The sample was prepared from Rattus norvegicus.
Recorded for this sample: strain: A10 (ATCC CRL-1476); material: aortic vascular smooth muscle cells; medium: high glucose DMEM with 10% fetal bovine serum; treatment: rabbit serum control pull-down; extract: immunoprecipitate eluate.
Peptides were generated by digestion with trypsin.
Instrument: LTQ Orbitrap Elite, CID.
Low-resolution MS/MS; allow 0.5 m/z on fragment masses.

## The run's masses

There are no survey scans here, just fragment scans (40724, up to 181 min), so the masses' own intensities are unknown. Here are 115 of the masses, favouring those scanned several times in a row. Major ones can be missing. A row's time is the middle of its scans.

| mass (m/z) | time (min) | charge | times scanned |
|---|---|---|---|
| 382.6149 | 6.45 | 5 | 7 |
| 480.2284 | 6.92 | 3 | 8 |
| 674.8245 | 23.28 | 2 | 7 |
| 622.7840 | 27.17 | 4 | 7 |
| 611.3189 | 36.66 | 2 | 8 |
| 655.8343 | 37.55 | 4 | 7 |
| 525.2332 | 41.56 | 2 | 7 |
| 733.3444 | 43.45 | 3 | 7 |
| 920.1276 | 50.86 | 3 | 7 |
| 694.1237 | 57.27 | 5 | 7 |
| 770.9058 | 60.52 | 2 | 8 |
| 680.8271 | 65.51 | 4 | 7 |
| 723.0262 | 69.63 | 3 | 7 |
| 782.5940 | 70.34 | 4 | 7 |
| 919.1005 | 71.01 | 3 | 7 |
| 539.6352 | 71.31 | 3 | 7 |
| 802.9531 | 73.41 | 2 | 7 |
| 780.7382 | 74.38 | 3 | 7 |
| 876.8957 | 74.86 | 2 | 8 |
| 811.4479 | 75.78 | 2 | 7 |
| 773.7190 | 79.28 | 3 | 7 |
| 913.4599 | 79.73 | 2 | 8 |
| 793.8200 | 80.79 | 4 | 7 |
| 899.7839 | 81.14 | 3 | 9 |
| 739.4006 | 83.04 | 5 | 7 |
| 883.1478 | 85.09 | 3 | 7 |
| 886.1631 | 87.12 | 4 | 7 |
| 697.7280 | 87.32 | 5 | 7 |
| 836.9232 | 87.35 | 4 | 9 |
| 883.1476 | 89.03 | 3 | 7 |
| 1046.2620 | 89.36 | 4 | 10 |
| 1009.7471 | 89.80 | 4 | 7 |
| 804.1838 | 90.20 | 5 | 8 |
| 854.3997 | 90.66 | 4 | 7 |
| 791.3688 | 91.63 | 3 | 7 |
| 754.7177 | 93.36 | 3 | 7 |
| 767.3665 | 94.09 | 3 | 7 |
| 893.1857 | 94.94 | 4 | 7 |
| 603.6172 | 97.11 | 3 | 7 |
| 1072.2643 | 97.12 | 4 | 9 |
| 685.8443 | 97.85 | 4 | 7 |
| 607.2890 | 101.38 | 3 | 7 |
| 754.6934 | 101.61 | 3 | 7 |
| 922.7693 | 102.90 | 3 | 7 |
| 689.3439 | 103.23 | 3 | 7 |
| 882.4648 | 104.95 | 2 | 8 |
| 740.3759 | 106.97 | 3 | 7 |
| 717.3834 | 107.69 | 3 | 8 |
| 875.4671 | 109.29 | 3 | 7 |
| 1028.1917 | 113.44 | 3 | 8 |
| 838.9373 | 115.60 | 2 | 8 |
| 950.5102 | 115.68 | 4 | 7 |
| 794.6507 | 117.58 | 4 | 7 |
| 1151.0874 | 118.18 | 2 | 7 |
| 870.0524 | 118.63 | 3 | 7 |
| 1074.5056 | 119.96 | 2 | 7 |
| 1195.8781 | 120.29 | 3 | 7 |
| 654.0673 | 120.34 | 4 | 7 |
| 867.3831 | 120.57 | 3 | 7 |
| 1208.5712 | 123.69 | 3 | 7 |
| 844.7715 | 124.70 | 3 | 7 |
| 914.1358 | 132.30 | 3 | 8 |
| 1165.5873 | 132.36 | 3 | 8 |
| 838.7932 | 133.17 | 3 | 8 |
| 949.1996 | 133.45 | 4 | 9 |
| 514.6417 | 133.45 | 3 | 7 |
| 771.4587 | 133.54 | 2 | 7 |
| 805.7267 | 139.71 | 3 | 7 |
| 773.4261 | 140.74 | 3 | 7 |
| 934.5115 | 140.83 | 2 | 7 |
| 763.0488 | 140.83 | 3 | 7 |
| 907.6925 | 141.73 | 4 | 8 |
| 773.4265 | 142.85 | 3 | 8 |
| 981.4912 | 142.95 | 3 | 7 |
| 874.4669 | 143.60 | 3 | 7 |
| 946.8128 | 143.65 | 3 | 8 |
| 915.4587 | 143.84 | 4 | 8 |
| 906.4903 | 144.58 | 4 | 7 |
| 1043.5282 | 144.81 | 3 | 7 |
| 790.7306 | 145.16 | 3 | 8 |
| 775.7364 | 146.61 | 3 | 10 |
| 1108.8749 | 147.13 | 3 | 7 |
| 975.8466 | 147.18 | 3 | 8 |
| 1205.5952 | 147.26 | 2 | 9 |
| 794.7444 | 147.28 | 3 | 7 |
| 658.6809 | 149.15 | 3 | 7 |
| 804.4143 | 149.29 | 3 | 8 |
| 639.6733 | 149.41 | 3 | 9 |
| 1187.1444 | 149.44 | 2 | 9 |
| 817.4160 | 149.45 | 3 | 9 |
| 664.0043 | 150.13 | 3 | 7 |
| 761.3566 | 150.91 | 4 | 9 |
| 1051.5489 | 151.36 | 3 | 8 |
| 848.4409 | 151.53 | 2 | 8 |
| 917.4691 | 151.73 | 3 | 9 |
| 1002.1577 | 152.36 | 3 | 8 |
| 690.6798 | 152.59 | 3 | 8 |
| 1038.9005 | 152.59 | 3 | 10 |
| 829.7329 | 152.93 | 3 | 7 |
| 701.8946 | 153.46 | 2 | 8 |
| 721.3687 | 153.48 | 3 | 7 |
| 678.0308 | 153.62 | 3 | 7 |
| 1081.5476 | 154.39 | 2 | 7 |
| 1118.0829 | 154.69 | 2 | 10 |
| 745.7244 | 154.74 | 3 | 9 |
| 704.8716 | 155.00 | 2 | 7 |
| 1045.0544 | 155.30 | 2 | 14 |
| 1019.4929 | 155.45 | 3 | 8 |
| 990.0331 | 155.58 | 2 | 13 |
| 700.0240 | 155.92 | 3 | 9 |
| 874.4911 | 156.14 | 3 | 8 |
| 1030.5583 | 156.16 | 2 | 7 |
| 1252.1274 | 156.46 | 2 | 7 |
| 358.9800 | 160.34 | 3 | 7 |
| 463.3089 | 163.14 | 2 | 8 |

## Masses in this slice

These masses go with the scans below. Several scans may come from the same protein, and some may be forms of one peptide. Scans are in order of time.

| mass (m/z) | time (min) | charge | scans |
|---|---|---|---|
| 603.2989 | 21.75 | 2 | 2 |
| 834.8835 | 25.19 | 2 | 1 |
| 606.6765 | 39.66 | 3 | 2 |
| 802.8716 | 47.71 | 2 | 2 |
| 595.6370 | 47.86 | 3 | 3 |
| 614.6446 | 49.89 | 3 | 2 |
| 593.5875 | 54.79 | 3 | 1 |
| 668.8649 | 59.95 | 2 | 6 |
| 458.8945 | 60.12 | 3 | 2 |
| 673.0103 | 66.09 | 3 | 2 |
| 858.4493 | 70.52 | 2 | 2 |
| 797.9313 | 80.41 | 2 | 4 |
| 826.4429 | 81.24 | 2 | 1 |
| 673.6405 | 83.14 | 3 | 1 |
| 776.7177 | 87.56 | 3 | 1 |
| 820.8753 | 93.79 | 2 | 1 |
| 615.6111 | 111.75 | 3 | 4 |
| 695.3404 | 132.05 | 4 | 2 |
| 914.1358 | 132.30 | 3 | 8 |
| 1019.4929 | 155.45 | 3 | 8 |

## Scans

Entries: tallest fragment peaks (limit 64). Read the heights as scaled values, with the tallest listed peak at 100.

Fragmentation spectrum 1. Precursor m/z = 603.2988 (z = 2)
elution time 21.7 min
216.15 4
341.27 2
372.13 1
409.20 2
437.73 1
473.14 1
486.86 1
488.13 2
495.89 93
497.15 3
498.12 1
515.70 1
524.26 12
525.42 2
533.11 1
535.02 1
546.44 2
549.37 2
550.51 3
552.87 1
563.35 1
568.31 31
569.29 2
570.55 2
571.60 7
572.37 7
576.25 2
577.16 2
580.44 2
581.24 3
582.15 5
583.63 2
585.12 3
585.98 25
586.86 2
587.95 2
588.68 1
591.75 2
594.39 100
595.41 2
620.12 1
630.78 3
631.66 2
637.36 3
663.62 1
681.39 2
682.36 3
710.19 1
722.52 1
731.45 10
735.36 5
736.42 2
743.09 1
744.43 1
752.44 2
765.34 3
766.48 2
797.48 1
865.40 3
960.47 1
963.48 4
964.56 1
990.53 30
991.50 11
Ranking:
- (cam)-GTPQQIDYAR: 0.85
Fragment ions:
b(2) 216.15
y(8)++ 495.89
y(4) 524.26
y(4) isotope 525.42
b(5) 569.29
prec-H2O++ 594.39
y(5) 637.36
b(6) 682.36
y(6) 765.34
y(6) isotope 766.48
y(8) 990.53
y(8) isotope 991.50

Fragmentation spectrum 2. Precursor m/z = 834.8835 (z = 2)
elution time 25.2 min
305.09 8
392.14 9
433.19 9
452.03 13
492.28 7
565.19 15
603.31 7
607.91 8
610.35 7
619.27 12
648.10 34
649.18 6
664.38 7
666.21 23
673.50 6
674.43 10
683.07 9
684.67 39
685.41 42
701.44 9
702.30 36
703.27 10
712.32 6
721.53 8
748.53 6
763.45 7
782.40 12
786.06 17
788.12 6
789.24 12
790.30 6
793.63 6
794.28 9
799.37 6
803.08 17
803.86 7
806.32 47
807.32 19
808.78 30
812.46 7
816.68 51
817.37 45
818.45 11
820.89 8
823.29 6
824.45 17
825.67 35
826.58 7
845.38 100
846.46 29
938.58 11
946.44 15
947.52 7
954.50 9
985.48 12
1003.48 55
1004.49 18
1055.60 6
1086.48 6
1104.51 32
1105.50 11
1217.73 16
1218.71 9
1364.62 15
Ranking:
- (cam)-SC(cam)M(ox)LTGTPESVQSAK: 0.75
Fragment ions:
y(4) 433.19
b(3) 452.03
b(4) 565.19
y(6) 619.27
b(5) 666.21
y(13)++ 683.07
b(7)-H2O 806.32
b(7)-H2O isotope 807.32
prec-H2O++ 825.67
y(8) 845.38
y(8) isotope 846.46
y(9) 946.44
y(9) isotope 947.52
y(10)-H2O 985.48
y(10) 1003.48
y(10) isotope 1004.49
y(11)-H2O 1086.48
y(11) 1104.51
y(11) isotope 1105.50
y(12) 1217.73
y(12) isotope 1218.71
y(13) 1364.62

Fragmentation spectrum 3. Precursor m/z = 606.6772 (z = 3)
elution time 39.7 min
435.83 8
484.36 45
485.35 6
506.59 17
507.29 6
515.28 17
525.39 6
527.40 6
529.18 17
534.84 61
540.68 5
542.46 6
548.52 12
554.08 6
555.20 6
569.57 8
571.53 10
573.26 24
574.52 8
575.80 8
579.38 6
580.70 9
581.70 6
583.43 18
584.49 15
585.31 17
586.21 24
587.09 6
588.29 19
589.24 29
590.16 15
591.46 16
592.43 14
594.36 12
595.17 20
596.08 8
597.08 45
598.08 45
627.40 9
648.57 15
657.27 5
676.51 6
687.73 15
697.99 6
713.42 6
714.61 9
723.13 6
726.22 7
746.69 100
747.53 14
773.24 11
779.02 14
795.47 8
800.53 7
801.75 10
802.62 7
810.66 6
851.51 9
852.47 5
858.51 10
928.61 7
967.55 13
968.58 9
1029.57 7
Ranking:
- TPQPVSIKPPPSEVVSR: 0.99
Fragment ions:
y(8)++ 435.83
y(9)++ 484.36
y(10)++ 548.52
y(16)+++ 573.26
y(5) 589.24
y(5) isotope 590.16
y(12)++ 648.57
y(6) 676.51
y(13)++ 697.99
y(14)++ 746.69
y(7) 773.24
b(15)++ 779.02
y(15)++ 810.66
b(8) 851.51
y(9) 967.55
y(9) isotope 968.58

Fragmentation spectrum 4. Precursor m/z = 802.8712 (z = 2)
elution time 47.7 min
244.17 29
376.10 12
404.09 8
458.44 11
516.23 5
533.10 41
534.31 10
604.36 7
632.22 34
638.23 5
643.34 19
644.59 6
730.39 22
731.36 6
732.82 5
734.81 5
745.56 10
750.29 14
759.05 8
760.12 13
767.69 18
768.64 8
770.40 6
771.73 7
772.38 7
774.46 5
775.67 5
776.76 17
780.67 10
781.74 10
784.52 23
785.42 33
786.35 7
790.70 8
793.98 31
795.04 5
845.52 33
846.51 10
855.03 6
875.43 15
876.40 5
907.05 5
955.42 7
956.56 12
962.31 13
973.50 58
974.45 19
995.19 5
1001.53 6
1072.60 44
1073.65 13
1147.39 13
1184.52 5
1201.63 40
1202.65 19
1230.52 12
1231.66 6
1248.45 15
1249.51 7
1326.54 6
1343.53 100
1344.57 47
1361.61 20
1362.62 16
Ranking:
- (cam)-C(cam)WEVQDSGQTIPK: 0.75
Fragment ions:
y(2) 244.17
a(2) 376.10
b(2) 404.09
y(4) 458.44
b(3) 533.10
a(4) 604.36
b(4) 632.22
y(6) 643.34
y(7) 730.39
y(7) isotope 731.36
prec-H2O++ 793.98
y(8) 845.52
y(8) isotope 846.51
b(6) 875.43
b(6) isotope 876.40
y(9)-H2O 955.42
b(7) 962.31
y(9) 973.50
y(9) isotope 974.45
y(10) 1072.60
y(10) isotope 1073.65
b(9) 1147.39
y(11)-NH3 1184.52
y(11) 1201.63
y(11) isotope 1202.65
b(10)-H2O 1230.52
b(10)-H2O isotope 1231.66
b(10) 1248.45
b(10) isotope 1249.51
b(11)-H2O 1343.53
b(11)-H2O isotope 1344.57
b(11) 1361.61
b(11) isotope 1362.62

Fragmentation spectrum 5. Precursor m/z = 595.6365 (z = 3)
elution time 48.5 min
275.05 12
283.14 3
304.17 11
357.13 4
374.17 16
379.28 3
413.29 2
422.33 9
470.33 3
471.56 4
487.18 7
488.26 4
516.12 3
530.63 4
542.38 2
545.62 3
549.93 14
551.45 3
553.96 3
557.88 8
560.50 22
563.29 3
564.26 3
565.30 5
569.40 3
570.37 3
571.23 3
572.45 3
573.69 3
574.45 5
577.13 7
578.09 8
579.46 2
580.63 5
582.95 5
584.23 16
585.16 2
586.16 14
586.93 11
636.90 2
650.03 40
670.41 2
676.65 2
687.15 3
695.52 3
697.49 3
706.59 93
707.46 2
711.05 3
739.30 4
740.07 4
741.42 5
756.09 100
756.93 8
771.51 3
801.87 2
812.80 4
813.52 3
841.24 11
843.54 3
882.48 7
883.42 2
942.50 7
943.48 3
Ranking:
- NC(cam)VLLSRPEISPDER: 0.99
Fragment ions:
b(2) 275.05
y(2) 304.17
b(3)-NH3 357.13
b(3) 374.17
b(7)++ 422.33
b(4) 487.18
y(9)++ 549.93
y(10)-H2O++ 584.23
y(5)-NH3 586.16
y(11)++ 650.03
y(12)++ 706.59
b(13)++ 741.42
y(13)++ 756.09
b(7) 843.54
y(8) 942.50
y(8) isotope 943.48

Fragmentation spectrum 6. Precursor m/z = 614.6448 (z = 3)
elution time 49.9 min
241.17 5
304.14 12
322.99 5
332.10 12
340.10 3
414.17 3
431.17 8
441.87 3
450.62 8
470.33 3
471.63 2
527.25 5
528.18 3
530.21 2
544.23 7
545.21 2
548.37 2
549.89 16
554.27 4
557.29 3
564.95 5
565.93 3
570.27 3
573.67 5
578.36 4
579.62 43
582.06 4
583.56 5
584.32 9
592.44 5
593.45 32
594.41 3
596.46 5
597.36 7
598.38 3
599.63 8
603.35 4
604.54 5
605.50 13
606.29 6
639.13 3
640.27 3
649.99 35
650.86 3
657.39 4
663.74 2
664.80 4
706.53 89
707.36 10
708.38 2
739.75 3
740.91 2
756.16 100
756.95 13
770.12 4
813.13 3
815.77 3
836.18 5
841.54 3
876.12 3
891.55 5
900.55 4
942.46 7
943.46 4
Against scan 5, the neutral mass is about 57.02 Da heavier. Shared peaks include that scan's y(2), y(8), y(9)++, y(11)++, y(12)++ and y(13)++. Moved by the same mass: that scan's b(2) to 332.10, b(3) to 431.17, b(4) to 544.23, b(7) to 900.55.
Ranking:
- (cam)-NC(cam)VLLSRPEISPDER: 0.80
Fragment ions:
y(2) 304.14
b(2) 332.10
b(3) 431.17
b(4)-NH3 527.25
b(4) 544.23
b(4) isotope 545.21
y(9)++ 549.89
y(10)-H2O++ 584.32
y(10)++ 593.45
y(5) 603.35
y(11)++ 649.99
b(5) 657.39
y(12)++ 706.53
y(13)++ 756.16
b(7) 900.55
y(8) 942.46
y(8) isotope 943.46

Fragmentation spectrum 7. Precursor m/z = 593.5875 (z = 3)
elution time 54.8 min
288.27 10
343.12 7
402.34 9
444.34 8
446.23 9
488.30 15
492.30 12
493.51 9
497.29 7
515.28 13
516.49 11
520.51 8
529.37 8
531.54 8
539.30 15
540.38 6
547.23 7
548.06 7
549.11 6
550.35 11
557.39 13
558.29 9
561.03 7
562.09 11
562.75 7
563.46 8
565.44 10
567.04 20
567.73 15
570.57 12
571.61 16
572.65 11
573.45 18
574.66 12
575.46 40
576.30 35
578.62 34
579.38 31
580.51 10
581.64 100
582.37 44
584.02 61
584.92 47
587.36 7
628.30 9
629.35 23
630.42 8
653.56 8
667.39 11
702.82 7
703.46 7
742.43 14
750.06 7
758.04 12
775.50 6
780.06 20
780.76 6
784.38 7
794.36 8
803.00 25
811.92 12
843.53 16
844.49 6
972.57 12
Ranking:
- GYGFVHFETQEAAER with a calcium ion in place of two protons (+37.947 Da) (unlocalised): 0.90
Fragment ions:
y(5)++ 288.27
y(4) 446.23
b(8)++ 488.30
y(13)+++ 520.51
y(5) 575.46
y(10)++ 628.30
b(11)++ 667.39
b(12)++ 702.82
y(6) 703.46
y(13)++ 780.06
b(14)++ 803.00

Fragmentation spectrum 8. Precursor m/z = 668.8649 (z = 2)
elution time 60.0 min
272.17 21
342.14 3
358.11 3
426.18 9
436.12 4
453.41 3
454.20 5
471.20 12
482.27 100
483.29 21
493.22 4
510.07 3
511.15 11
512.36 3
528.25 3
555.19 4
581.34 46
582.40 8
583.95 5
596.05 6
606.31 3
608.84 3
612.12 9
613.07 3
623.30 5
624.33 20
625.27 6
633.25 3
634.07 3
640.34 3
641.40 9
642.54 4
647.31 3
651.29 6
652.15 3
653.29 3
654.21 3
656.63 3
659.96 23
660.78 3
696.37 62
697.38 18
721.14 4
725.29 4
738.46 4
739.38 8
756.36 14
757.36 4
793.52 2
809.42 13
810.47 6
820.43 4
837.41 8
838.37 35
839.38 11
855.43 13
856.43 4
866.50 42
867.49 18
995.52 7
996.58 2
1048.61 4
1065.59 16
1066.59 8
Ranking:
- IGGNEGIDVPIPR: 0.99
Fragment ions:
y(2) 272.17
b(4) 342.14
b(5)-NH3 454.20
b(5) 471.20
y(4) 482.27
y(4) isotope 483.29
b(6)-NH3 511.15
b(6) 528.25
y(5) 581.34
y(5) isotope 582.40
y(11)++ 583.95
b(7)-H2O 623.30
b(7)-NH3 624.33
b(7)-NH3 isotope 625.27
b(7) 641.40
b(7) isotope 642.54
prec-H2O++ 659.96
y(6) 696.37
y(6) isotope 697.38
b(8)-NH3 739.38
b(8) 756.36
b(8) isotope 757.36
y(7) 809.42
y(7) isotope 810.47
b(9)-H2O 837.41
b(9)-NH3 838.37
b(9)-NH3 isotope 839.38
b(9) 855.43
b(9) isotope 856.43
y(8) 866.50
y(8) isotope 867.49
y(9) 995.52
y(9) isotope 996.58
b(11)-NH3 1048.61
b(11) 1065.59
b(11) isotope 1066.59

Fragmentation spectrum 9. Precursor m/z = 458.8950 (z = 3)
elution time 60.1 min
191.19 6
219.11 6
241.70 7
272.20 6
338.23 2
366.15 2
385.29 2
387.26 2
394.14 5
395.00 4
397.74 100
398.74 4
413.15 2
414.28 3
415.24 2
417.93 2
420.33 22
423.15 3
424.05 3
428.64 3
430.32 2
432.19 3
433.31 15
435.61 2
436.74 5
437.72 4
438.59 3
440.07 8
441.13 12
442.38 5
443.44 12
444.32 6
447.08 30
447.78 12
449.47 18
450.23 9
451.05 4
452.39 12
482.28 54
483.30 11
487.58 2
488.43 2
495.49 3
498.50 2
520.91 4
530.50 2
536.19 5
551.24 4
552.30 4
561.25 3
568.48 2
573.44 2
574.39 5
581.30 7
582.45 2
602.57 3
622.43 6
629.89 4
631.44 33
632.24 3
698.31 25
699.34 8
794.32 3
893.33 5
Compared with scan 8, this peptide measures about 37.95 Da heavier. Shared peaks include scan 8's y(2), y(4) and y(5). Shifted by that mass: scan 8's b(8) to 794.32, b(9) to 893.33.
Ranking:
- IGGNEGIDVPIPR plus a calcium ion in place of two protons (+37.947 Da), site not determined: 0.90
Fragment ions:
y(2) 272.20
y(3) 385.29
b(8)++ 397.74
b(9)++ 447.08
y(4) 482.28
y(4) isotope 483.30
y(10)++ 574.39
y(5) 581.30
y(5) isotope 582.45
y(12)++ 631.44
b(8) 794.32
b(9) 893.33

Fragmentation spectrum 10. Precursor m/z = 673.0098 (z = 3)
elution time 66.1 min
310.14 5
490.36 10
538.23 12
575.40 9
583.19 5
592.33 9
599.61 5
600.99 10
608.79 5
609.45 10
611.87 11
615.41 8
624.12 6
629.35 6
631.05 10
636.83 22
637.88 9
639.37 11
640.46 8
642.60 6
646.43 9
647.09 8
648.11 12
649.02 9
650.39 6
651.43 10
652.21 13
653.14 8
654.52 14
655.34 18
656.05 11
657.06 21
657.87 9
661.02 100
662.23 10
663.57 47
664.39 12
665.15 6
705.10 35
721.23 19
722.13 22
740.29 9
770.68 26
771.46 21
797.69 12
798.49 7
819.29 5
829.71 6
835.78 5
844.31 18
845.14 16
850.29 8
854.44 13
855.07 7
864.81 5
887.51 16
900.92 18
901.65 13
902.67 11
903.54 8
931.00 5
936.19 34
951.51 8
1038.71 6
Ranking:
- (cam)-IHNVALNC(cam)STQLADLYK: 0.50
- IH(cam)NVALNC(cam)STQLADLYK: 0.15
The peaks do not settle the modification site.
Fragment ions for the leading candidate:
y(2) 310.14
b(8)++ 490.36
y(4) 538.23
y(10)++ 599.61
y(11)++ 657.06
b(6) or b(12)++ 705.10
y(6) 722.13
b(14)++ 797.69
b(7) 819.29
y(7) 850.29
b(15)++ 854.44
b(16)++ 936.19

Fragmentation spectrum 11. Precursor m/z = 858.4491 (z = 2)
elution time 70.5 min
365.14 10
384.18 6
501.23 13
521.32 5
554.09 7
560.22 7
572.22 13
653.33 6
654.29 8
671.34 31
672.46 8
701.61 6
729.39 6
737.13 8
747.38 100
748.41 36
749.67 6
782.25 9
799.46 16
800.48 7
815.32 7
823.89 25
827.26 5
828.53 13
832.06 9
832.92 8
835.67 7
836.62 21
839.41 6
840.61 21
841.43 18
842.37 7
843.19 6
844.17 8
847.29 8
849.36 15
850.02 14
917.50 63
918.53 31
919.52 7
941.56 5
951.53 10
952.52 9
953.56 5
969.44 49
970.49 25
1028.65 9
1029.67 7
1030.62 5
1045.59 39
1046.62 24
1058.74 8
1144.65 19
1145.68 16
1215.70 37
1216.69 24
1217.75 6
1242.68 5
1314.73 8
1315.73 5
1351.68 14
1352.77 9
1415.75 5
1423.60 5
Ranking:
- DQSAVAVQGLPEGVAFK: 0.99
Fragment ions:
y(3) 365.14
b(4)-H2O 384.18
b(5) 501.23
y(5) 521.32
b(6) 572.22
b(7)-H2O 653.33
b(7)-NH3 654.29
b(7) 671.34
b(7) isotope 672.46
y(7)-H2O 729.39
y(15)++ 737.13
y(7) 747.38
y(7) isotope 748.41
b(8) 799.46
b(8) isotope 800.48
b(9)-NH3 839.41
prec-H2O++ 849.36
y(9) 917.50
y(9) isotope 918.53
a(10) 941.56
b(10)-H2O 951.53
b(10) 969.44
b(10) isotope 970.49
y(10) 1045.59
y(10) isotope 1046.62
y(11) 1144.65
y(11) isotope 1145.68
y(12) 1215.70
y(12) isotope 1216.69
y(13) 1314.73
y(13) isotope 1315.73
b(14) 1351.68
b(14) isotope 1352.77

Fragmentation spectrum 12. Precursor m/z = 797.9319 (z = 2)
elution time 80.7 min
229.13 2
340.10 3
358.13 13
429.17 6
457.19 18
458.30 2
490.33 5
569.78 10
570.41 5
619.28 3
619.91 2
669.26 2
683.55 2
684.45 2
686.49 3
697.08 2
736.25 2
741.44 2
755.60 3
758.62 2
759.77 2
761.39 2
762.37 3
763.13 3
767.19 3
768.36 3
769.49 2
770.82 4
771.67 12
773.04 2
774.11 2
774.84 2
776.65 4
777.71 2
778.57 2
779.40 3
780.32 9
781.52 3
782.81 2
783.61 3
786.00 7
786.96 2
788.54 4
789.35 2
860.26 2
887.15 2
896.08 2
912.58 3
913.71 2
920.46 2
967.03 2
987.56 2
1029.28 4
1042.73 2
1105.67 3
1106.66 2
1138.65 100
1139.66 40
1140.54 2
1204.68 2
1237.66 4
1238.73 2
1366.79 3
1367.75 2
Ranking:
- VEEVPELPLVVEDK: 0.90
Fragment ions:
b(2) 229.13
b(3)-H2O 340.10
b(3) 358.13
a(4) 429.17
b(4) 457.19
b(4) isotope 458.30
y(4) 490.33
y(10)++ 569.78
y(11)++ 619.28
a(7) 768.36
b(7)-NH3 779.40
y(8) 912.58
y(8) isotope 913.71
b(10) 1105.67
b(10) isotope 1106.66
y(10) 1138.65
y(10) isotope 1139.66
b(11) 1204.68
y(11) 1237.66
y(11) isotope 1238.73
y(12) 1366.79
y(12) isotope 1367.75

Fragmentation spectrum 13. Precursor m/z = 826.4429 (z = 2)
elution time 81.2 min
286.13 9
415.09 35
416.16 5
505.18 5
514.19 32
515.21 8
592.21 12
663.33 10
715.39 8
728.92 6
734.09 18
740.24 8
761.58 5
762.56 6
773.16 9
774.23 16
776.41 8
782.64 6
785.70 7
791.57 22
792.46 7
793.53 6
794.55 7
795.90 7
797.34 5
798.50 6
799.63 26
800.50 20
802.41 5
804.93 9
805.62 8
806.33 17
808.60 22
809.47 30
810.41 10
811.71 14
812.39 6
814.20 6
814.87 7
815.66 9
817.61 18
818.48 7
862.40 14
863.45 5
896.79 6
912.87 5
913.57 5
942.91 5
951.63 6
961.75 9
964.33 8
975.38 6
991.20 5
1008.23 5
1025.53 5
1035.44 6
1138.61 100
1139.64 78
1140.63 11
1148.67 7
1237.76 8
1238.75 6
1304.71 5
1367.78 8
Ranking:
- (cam)-VEEVPELPLVVEDK: 0.35
Fragment ions:
b(2) 286.13
b(3) 415.09
b(3) isotope 416.16
b(4) 514.19
b(4) isotope 515.21
b(6) 740.24
prec-H2O++ 817.61
y(10) 1138.61
y(10) isotope 1139.64
y(11) 1237.76
y(11) isotope 1238.75

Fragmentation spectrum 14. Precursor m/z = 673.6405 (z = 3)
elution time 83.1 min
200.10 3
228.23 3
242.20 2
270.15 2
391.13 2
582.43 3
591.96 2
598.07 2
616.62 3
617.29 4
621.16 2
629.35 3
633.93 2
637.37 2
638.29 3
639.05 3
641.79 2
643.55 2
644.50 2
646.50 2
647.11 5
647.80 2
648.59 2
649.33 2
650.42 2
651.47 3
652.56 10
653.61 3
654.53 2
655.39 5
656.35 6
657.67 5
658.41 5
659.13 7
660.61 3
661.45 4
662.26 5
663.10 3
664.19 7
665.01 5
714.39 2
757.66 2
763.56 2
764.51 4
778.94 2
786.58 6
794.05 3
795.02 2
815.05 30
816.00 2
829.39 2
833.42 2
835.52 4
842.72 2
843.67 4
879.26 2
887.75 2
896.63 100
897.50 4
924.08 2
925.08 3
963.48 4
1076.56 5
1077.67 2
Ranking:
- (cam)-GLYGGSSYVDFLC(cam)C(cam)VHK: 0.70
Fragment ions:
a(2) 200.10
b(2) 228.23
y(11)++ 714.39
y(13)++ 786.58
y(14)++ 815.05
y(15)++ 896.63
y(7) 963.48

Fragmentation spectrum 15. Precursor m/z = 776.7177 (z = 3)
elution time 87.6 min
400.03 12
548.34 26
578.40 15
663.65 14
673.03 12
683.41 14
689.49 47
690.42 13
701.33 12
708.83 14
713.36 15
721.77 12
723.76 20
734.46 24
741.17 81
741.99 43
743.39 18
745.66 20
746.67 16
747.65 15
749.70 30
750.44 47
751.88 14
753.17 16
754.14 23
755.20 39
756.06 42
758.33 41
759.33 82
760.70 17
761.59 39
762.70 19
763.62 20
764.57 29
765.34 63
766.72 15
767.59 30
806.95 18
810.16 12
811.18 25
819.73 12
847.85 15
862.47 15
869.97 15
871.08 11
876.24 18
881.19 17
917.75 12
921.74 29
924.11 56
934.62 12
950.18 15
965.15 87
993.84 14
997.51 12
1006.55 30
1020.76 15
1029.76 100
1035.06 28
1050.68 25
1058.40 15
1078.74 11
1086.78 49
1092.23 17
Ranking:
- (cam)-VNESTQNWHQLENIGNFIK: 0.70
Fragment ions:
y(5) 578.40
y(12)++ 749.70
y(13)++ 806.95
b(14)++ 876.24
y(15)++ 921.74
y(8) 934.62
y(16)++ 965.15
y(17)++ 1029.76
b(17)++ 1035.06
y(18)++ 1086.78

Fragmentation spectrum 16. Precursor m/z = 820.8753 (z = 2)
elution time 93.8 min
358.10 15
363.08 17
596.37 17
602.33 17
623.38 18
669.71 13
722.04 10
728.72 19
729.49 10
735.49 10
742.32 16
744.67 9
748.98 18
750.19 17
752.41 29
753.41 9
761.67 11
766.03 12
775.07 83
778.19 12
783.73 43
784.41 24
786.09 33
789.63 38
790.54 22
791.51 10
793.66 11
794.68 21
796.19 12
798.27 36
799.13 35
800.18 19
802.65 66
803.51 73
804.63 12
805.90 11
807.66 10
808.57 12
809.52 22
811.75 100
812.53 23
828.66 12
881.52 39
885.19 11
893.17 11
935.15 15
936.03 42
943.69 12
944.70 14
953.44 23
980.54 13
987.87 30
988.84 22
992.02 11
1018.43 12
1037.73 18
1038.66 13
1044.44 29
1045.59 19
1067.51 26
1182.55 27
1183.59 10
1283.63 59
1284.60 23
Ranking:
- (cam)-WNTDSVEEFLSEK: 0.70
Fragment ions:
b(2) 358.10
y(3) 363.08
y(5) 623.38
b(6)-H2O 742.32
y(6) 752.41
y(6) isotope 753.41
prec-H2O++ 811.75
y(7) 881.52
y(8) 980.54
b(8) 1018.43
y(9) 1067.51
y(10) 1182.55
y(10) isotope 1183.59
y(11) 1283.63
y(11) isotope 1284.60

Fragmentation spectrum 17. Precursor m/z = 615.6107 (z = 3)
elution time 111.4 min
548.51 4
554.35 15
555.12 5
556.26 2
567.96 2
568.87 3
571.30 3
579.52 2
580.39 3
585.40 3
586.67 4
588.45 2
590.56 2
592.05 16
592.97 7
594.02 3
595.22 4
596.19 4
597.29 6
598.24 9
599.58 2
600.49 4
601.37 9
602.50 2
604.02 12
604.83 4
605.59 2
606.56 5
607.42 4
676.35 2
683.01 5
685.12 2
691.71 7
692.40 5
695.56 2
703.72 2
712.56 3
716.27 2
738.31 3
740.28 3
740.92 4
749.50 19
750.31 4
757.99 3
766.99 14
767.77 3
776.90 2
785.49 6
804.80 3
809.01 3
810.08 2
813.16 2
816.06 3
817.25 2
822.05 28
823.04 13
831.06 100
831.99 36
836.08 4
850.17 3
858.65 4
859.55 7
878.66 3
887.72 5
Ranking: no reliable match

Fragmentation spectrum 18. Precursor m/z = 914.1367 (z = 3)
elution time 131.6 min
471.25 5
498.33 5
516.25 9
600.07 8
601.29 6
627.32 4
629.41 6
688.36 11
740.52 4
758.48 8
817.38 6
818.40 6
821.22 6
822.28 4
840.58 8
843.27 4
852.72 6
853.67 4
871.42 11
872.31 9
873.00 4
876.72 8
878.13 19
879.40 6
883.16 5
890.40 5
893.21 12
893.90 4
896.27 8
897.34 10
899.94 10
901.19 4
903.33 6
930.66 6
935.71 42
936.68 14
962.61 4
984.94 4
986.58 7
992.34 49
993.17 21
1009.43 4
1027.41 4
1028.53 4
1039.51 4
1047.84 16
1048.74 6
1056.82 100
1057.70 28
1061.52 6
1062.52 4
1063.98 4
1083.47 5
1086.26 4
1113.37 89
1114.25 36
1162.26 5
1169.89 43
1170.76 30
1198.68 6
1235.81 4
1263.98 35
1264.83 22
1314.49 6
Ranking:
- ITGMLLEIDNSELLHMLESPESLR: 0.99
Fragment ions:
b(5)-H2O 498.33
b(5) 516.25
y(10)++ 600.07
b(6) 629.41
y(6) 688.36
b(7) 758.48
y(7) 817.38
b(15)++ 840.58
b(8) 871.42
y(23)+++ 876.72
y(15)++ 878.13
b(16)-H2O++ or b(16)-NH3++ 897.34
y(8) 930.66
y(16)++ 935.71
b(17)++ 962.61
b(9) 986.58
y(17)++ 992.34
y(18)-H2O++ or y(18)-NH3++ 1047.84
y(18)++ 1056.82
y(9) 1061.52
y(9) isotope 1062.52
y(19)++ 1113.37
y(20)++ 1169.89
y(10) 1198.68
y(22)++ 1263.98

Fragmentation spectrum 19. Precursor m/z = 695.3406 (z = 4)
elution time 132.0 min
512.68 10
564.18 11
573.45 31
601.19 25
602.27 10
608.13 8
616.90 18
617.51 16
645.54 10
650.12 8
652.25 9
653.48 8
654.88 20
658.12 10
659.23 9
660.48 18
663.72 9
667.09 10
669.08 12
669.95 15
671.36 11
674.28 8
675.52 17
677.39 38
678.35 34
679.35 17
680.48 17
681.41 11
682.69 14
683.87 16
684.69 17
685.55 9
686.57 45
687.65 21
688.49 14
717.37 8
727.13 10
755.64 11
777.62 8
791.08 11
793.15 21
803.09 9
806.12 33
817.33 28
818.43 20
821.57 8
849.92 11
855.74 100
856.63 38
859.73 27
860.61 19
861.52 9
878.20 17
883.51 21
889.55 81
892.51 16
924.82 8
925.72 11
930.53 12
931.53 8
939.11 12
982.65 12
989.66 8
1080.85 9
Ranking:
- ITGMLLEIDNSELLHMLESPESLR and a potassium ion in place of a proton (+37.956 Da), position not fixed by the fragments: 0.40
Fragment ions:
y(5) 601.19
y(5) isotope 602.27
y(13)++ 777.62
b(14)++ 791.08
y(7) 817.33
y(22)+++ 855.74
b(15)++ 859.73
y(15)++ 878.20
y(23)+++ 889.55
y(8) 930.53
y(8) isotope 931.53

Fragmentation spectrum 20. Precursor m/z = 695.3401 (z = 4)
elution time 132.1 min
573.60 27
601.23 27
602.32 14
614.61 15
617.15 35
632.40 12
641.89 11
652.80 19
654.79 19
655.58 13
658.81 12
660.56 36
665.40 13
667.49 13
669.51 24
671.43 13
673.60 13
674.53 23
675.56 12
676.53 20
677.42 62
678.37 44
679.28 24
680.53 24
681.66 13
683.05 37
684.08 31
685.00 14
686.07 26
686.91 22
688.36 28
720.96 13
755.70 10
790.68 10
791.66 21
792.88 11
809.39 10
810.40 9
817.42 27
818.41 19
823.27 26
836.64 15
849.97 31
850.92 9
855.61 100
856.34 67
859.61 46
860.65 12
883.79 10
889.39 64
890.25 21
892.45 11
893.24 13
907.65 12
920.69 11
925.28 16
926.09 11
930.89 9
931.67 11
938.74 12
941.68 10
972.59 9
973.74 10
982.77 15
Ranking: no peptide assigned

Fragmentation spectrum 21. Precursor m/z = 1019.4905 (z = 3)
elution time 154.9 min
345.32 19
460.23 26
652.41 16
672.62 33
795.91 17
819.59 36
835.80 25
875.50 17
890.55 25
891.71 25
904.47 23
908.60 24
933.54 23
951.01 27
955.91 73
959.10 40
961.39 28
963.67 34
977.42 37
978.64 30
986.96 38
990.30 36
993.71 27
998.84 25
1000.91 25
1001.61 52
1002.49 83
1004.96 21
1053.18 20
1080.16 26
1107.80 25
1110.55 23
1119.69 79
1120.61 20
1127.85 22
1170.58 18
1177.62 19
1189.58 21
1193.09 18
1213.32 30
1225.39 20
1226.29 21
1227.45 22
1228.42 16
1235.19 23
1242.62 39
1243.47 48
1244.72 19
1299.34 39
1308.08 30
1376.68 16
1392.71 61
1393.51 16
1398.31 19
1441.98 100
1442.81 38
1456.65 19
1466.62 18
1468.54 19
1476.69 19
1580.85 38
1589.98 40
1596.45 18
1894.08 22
Ranking:
- EISFDTM(ox)QQELQIGADDVEAFVIDAVR as its M+1 isotope: 0.35
- EISFDTM(ox)QQELQ(deam)IGADDVEAFVIDAVR: 0.15
- EISFDTM(ox)Q(deam)QELQIGADDVEAFVIDAVR: 0.15
- EISFDTM(ox)QQ(deam)ELQIGADDVEAFVIDAVR: 0.15
Fragment ions for the leading candidate:
y(3) 345.32
y(4) 460.23
y(6) 672.62
y(15)++ 795.91
y(7) 819.59
y(8) 890.55
b(10) 1225.39
y(25)-H2O++ 1398.31
b(12) 1466.62
y(14) 1476.69
y(15) 1589.98

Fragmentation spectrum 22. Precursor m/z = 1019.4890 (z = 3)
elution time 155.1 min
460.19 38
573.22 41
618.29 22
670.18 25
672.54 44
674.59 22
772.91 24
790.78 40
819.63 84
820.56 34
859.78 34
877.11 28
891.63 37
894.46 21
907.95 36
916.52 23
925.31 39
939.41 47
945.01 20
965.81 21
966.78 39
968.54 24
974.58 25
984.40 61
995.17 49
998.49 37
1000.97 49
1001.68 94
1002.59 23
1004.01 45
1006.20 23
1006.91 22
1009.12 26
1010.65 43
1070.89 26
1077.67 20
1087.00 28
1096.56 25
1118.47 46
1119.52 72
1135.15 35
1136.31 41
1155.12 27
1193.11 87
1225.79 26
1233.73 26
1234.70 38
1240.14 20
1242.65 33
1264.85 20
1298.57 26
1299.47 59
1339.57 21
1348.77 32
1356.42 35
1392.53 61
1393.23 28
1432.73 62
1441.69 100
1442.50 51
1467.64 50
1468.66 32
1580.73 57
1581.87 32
Ranking:
- EISFDTM(ox)QQELQ(deam)IGADDVEAFVIDAVR: 0.75
- EISFDTM(ox)QQ(deam)ELQIGADDVEAFVIDAVR: 0.10
The peaks do not settle the modification site.
Fragment ions for the leading candidate:
y(4) 460.19
y(5) 573.22
y(6) 672.54
b(13)++ 790.78
b(14)++ or y(7) 819.63
y(16)++ 859.78
y(17)++ 916.52
b(8) 968.54
b(18)-H2O++ 1010.65
b(9) 1096.56
y(10) 1118.47
b(20)++ 1119.52
b(21)++ 1193.11
y(11) 1233.73
b(22)++ 1242.65
b(23)++ 1299.47
y(12) 1348.77
b(25)++ 1392.53
b(26)-H2O++ 1432.73
b(26)++ 1441.69
b(12) 1467.64
b(12) isotope 1468.66
b(13) 1580.73
b(13) isotope 1581.87

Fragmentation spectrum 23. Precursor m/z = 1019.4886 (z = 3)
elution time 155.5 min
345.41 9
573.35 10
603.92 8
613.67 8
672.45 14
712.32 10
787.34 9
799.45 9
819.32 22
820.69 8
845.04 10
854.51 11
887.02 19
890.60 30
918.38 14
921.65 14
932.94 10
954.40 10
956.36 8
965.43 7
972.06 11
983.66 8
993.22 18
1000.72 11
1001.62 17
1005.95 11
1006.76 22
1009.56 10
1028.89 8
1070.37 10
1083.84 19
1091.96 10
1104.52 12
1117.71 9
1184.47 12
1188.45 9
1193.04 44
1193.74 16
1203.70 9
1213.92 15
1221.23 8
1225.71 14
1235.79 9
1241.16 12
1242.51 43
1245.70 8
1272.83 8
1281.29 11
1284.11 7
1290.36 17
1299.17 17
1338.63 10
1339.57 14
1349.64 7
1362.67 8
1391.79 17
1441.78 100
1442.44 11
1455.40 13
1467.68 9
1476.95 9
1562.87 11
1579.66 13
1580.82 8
Ranking:
- EISFDTM(ox)QQELQ(deam)IGADDVEAFVIDAVR: 0.45
- EISFDTM(ox)Q(deam)QELQIGADDVEAFVIDAVR: 0.20
- EISFDTM(ox)QQ(deam)ELQIGADDVEAFVIDAVR: 0.20
The peaks do not settle the modification site.
Fragment ions for the leading candidate:
y(3) 345.41
y(5) 573.35
y(6) 672.45
b(14)++ or y(7) 819.32
y(8) 890.60
y(18)-H2O++ 972.06
y(9)-H2O 1001.62
b(21)++ 1193.04
b(10) 1225.71
b(22)++ 1242.51
b(23)++ 1299.17
b(11) 1338.63
b(26)++ 1441.78
y(26)-H2O++ 1455.40
b(12) 1467.68
y(14) 1476.95

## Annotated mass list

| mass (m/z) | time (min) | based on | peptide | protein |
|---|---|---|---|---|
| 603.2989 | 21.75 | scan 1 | (cam)-GTPQQIDYAR | Fubp1 |
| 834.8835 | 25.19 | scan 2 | (cam)-SC(cam)M(ox)LTGTPESVQSAK (uncertain) | Fubp1, if the peptide is right |
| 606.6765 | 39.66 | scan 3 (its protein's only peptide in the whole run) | TPQPVSIKPPPSEVVSR | Casc3 (rests on one peptide) |
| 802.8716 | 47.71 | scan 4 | (cam)-C(cam)WEVQDSGQTIPK (uncertain) | Rae1, if the peptide is right |
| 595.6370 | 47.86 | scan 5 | NC(cam)VLLSRPEISPDER | SEC24 homolog D, COPII coat complex component (A0A8I6AII2) |
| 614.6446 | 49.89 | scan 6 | (cam)-NC(cam)VLLSRPEISPDER (uncertain) | SEC24 homolog D, COPII coat complex component (A0A8I6AII2), if the peptide is right |
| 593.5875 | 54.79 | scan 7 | GYGFVHFETQEAAER with a calcium ion in place of two protons (+37.947 Da); the site is not settled | Pabpc1 |
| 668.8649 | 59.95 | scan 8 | IGGNEGIDVPIPR | Fubp1 |
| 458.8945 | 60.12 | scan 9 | IGGNEGIDVPIPR plus a calcium ion in place of two protons (+37.947 Da), site not determined | Fubp1 |
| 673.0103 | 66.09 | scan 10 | (cam)-IHNVALNC(cam)STQLADLYK (uncertain) | SEC24 homolog D, COPII coat complex component (A0A8I6AII2), if the peptide is right |
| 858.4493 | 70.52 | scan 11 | DQSAVAVQGLPEGVAFK | Gtf2i |
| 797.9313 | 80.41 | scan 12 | VEEVPELPLVVEDK | Rpl4 |
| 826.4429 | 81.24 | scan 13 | (cam)-VEEVPELPLVVEDK (only a guess) | Rpl4, if the peptide is right |
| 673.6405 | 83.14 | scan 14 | (cam)-GLYGGSSYVDFLC(cam)C(cam)VHK (uncertain) | SEC24 homolog D, COPII coat complex component (A0A8I6AII2), if the peptide is right |
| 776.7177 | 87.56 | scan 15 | (cam)-VNESTQNWHQLENIGNFIK (uncertain) | Cnn1, if the peptide is right |
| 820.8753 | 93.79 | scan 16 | (cam)-WNTDSVEEFLSEK (uncertain) | Selenof, if the peptide is right |
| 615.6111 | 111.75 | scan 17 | no label | - |
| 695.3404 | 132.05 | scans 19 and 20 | ITGMLLEIDNSELLHMLESPESLR + a potassium ion in place of a proton (+37.956 Da) (site open) (only a guess) | Pabpc1, if the peptide is right |
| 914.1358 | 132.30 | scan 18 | ITGMLLEIDNSELLHMLESPESLR | Pabpc1 |
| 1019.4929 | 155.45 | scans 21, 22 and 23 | EISFDTM(ox)QQELQ(deam)IGADDVEAFVIDAVR (uncertain) | Eif3m, if the peptide is right |

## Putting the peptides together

- Scans 1, 8 and 9: 2 peptides of Far upstream element-binding protein 1 (Fubp1, Q32PX7). These scans cover residues 267-279 and 426-435 of its 639 residues. Scan 2 may belong here too.
- Scans 7 and 18: 2 peptides of Polyadenylate-binding protein 1 (Pabpc1, Q9EPH8). These scans cover residues 139-153 and 581-604 of its 636 residues. Scan 19 may belong here too.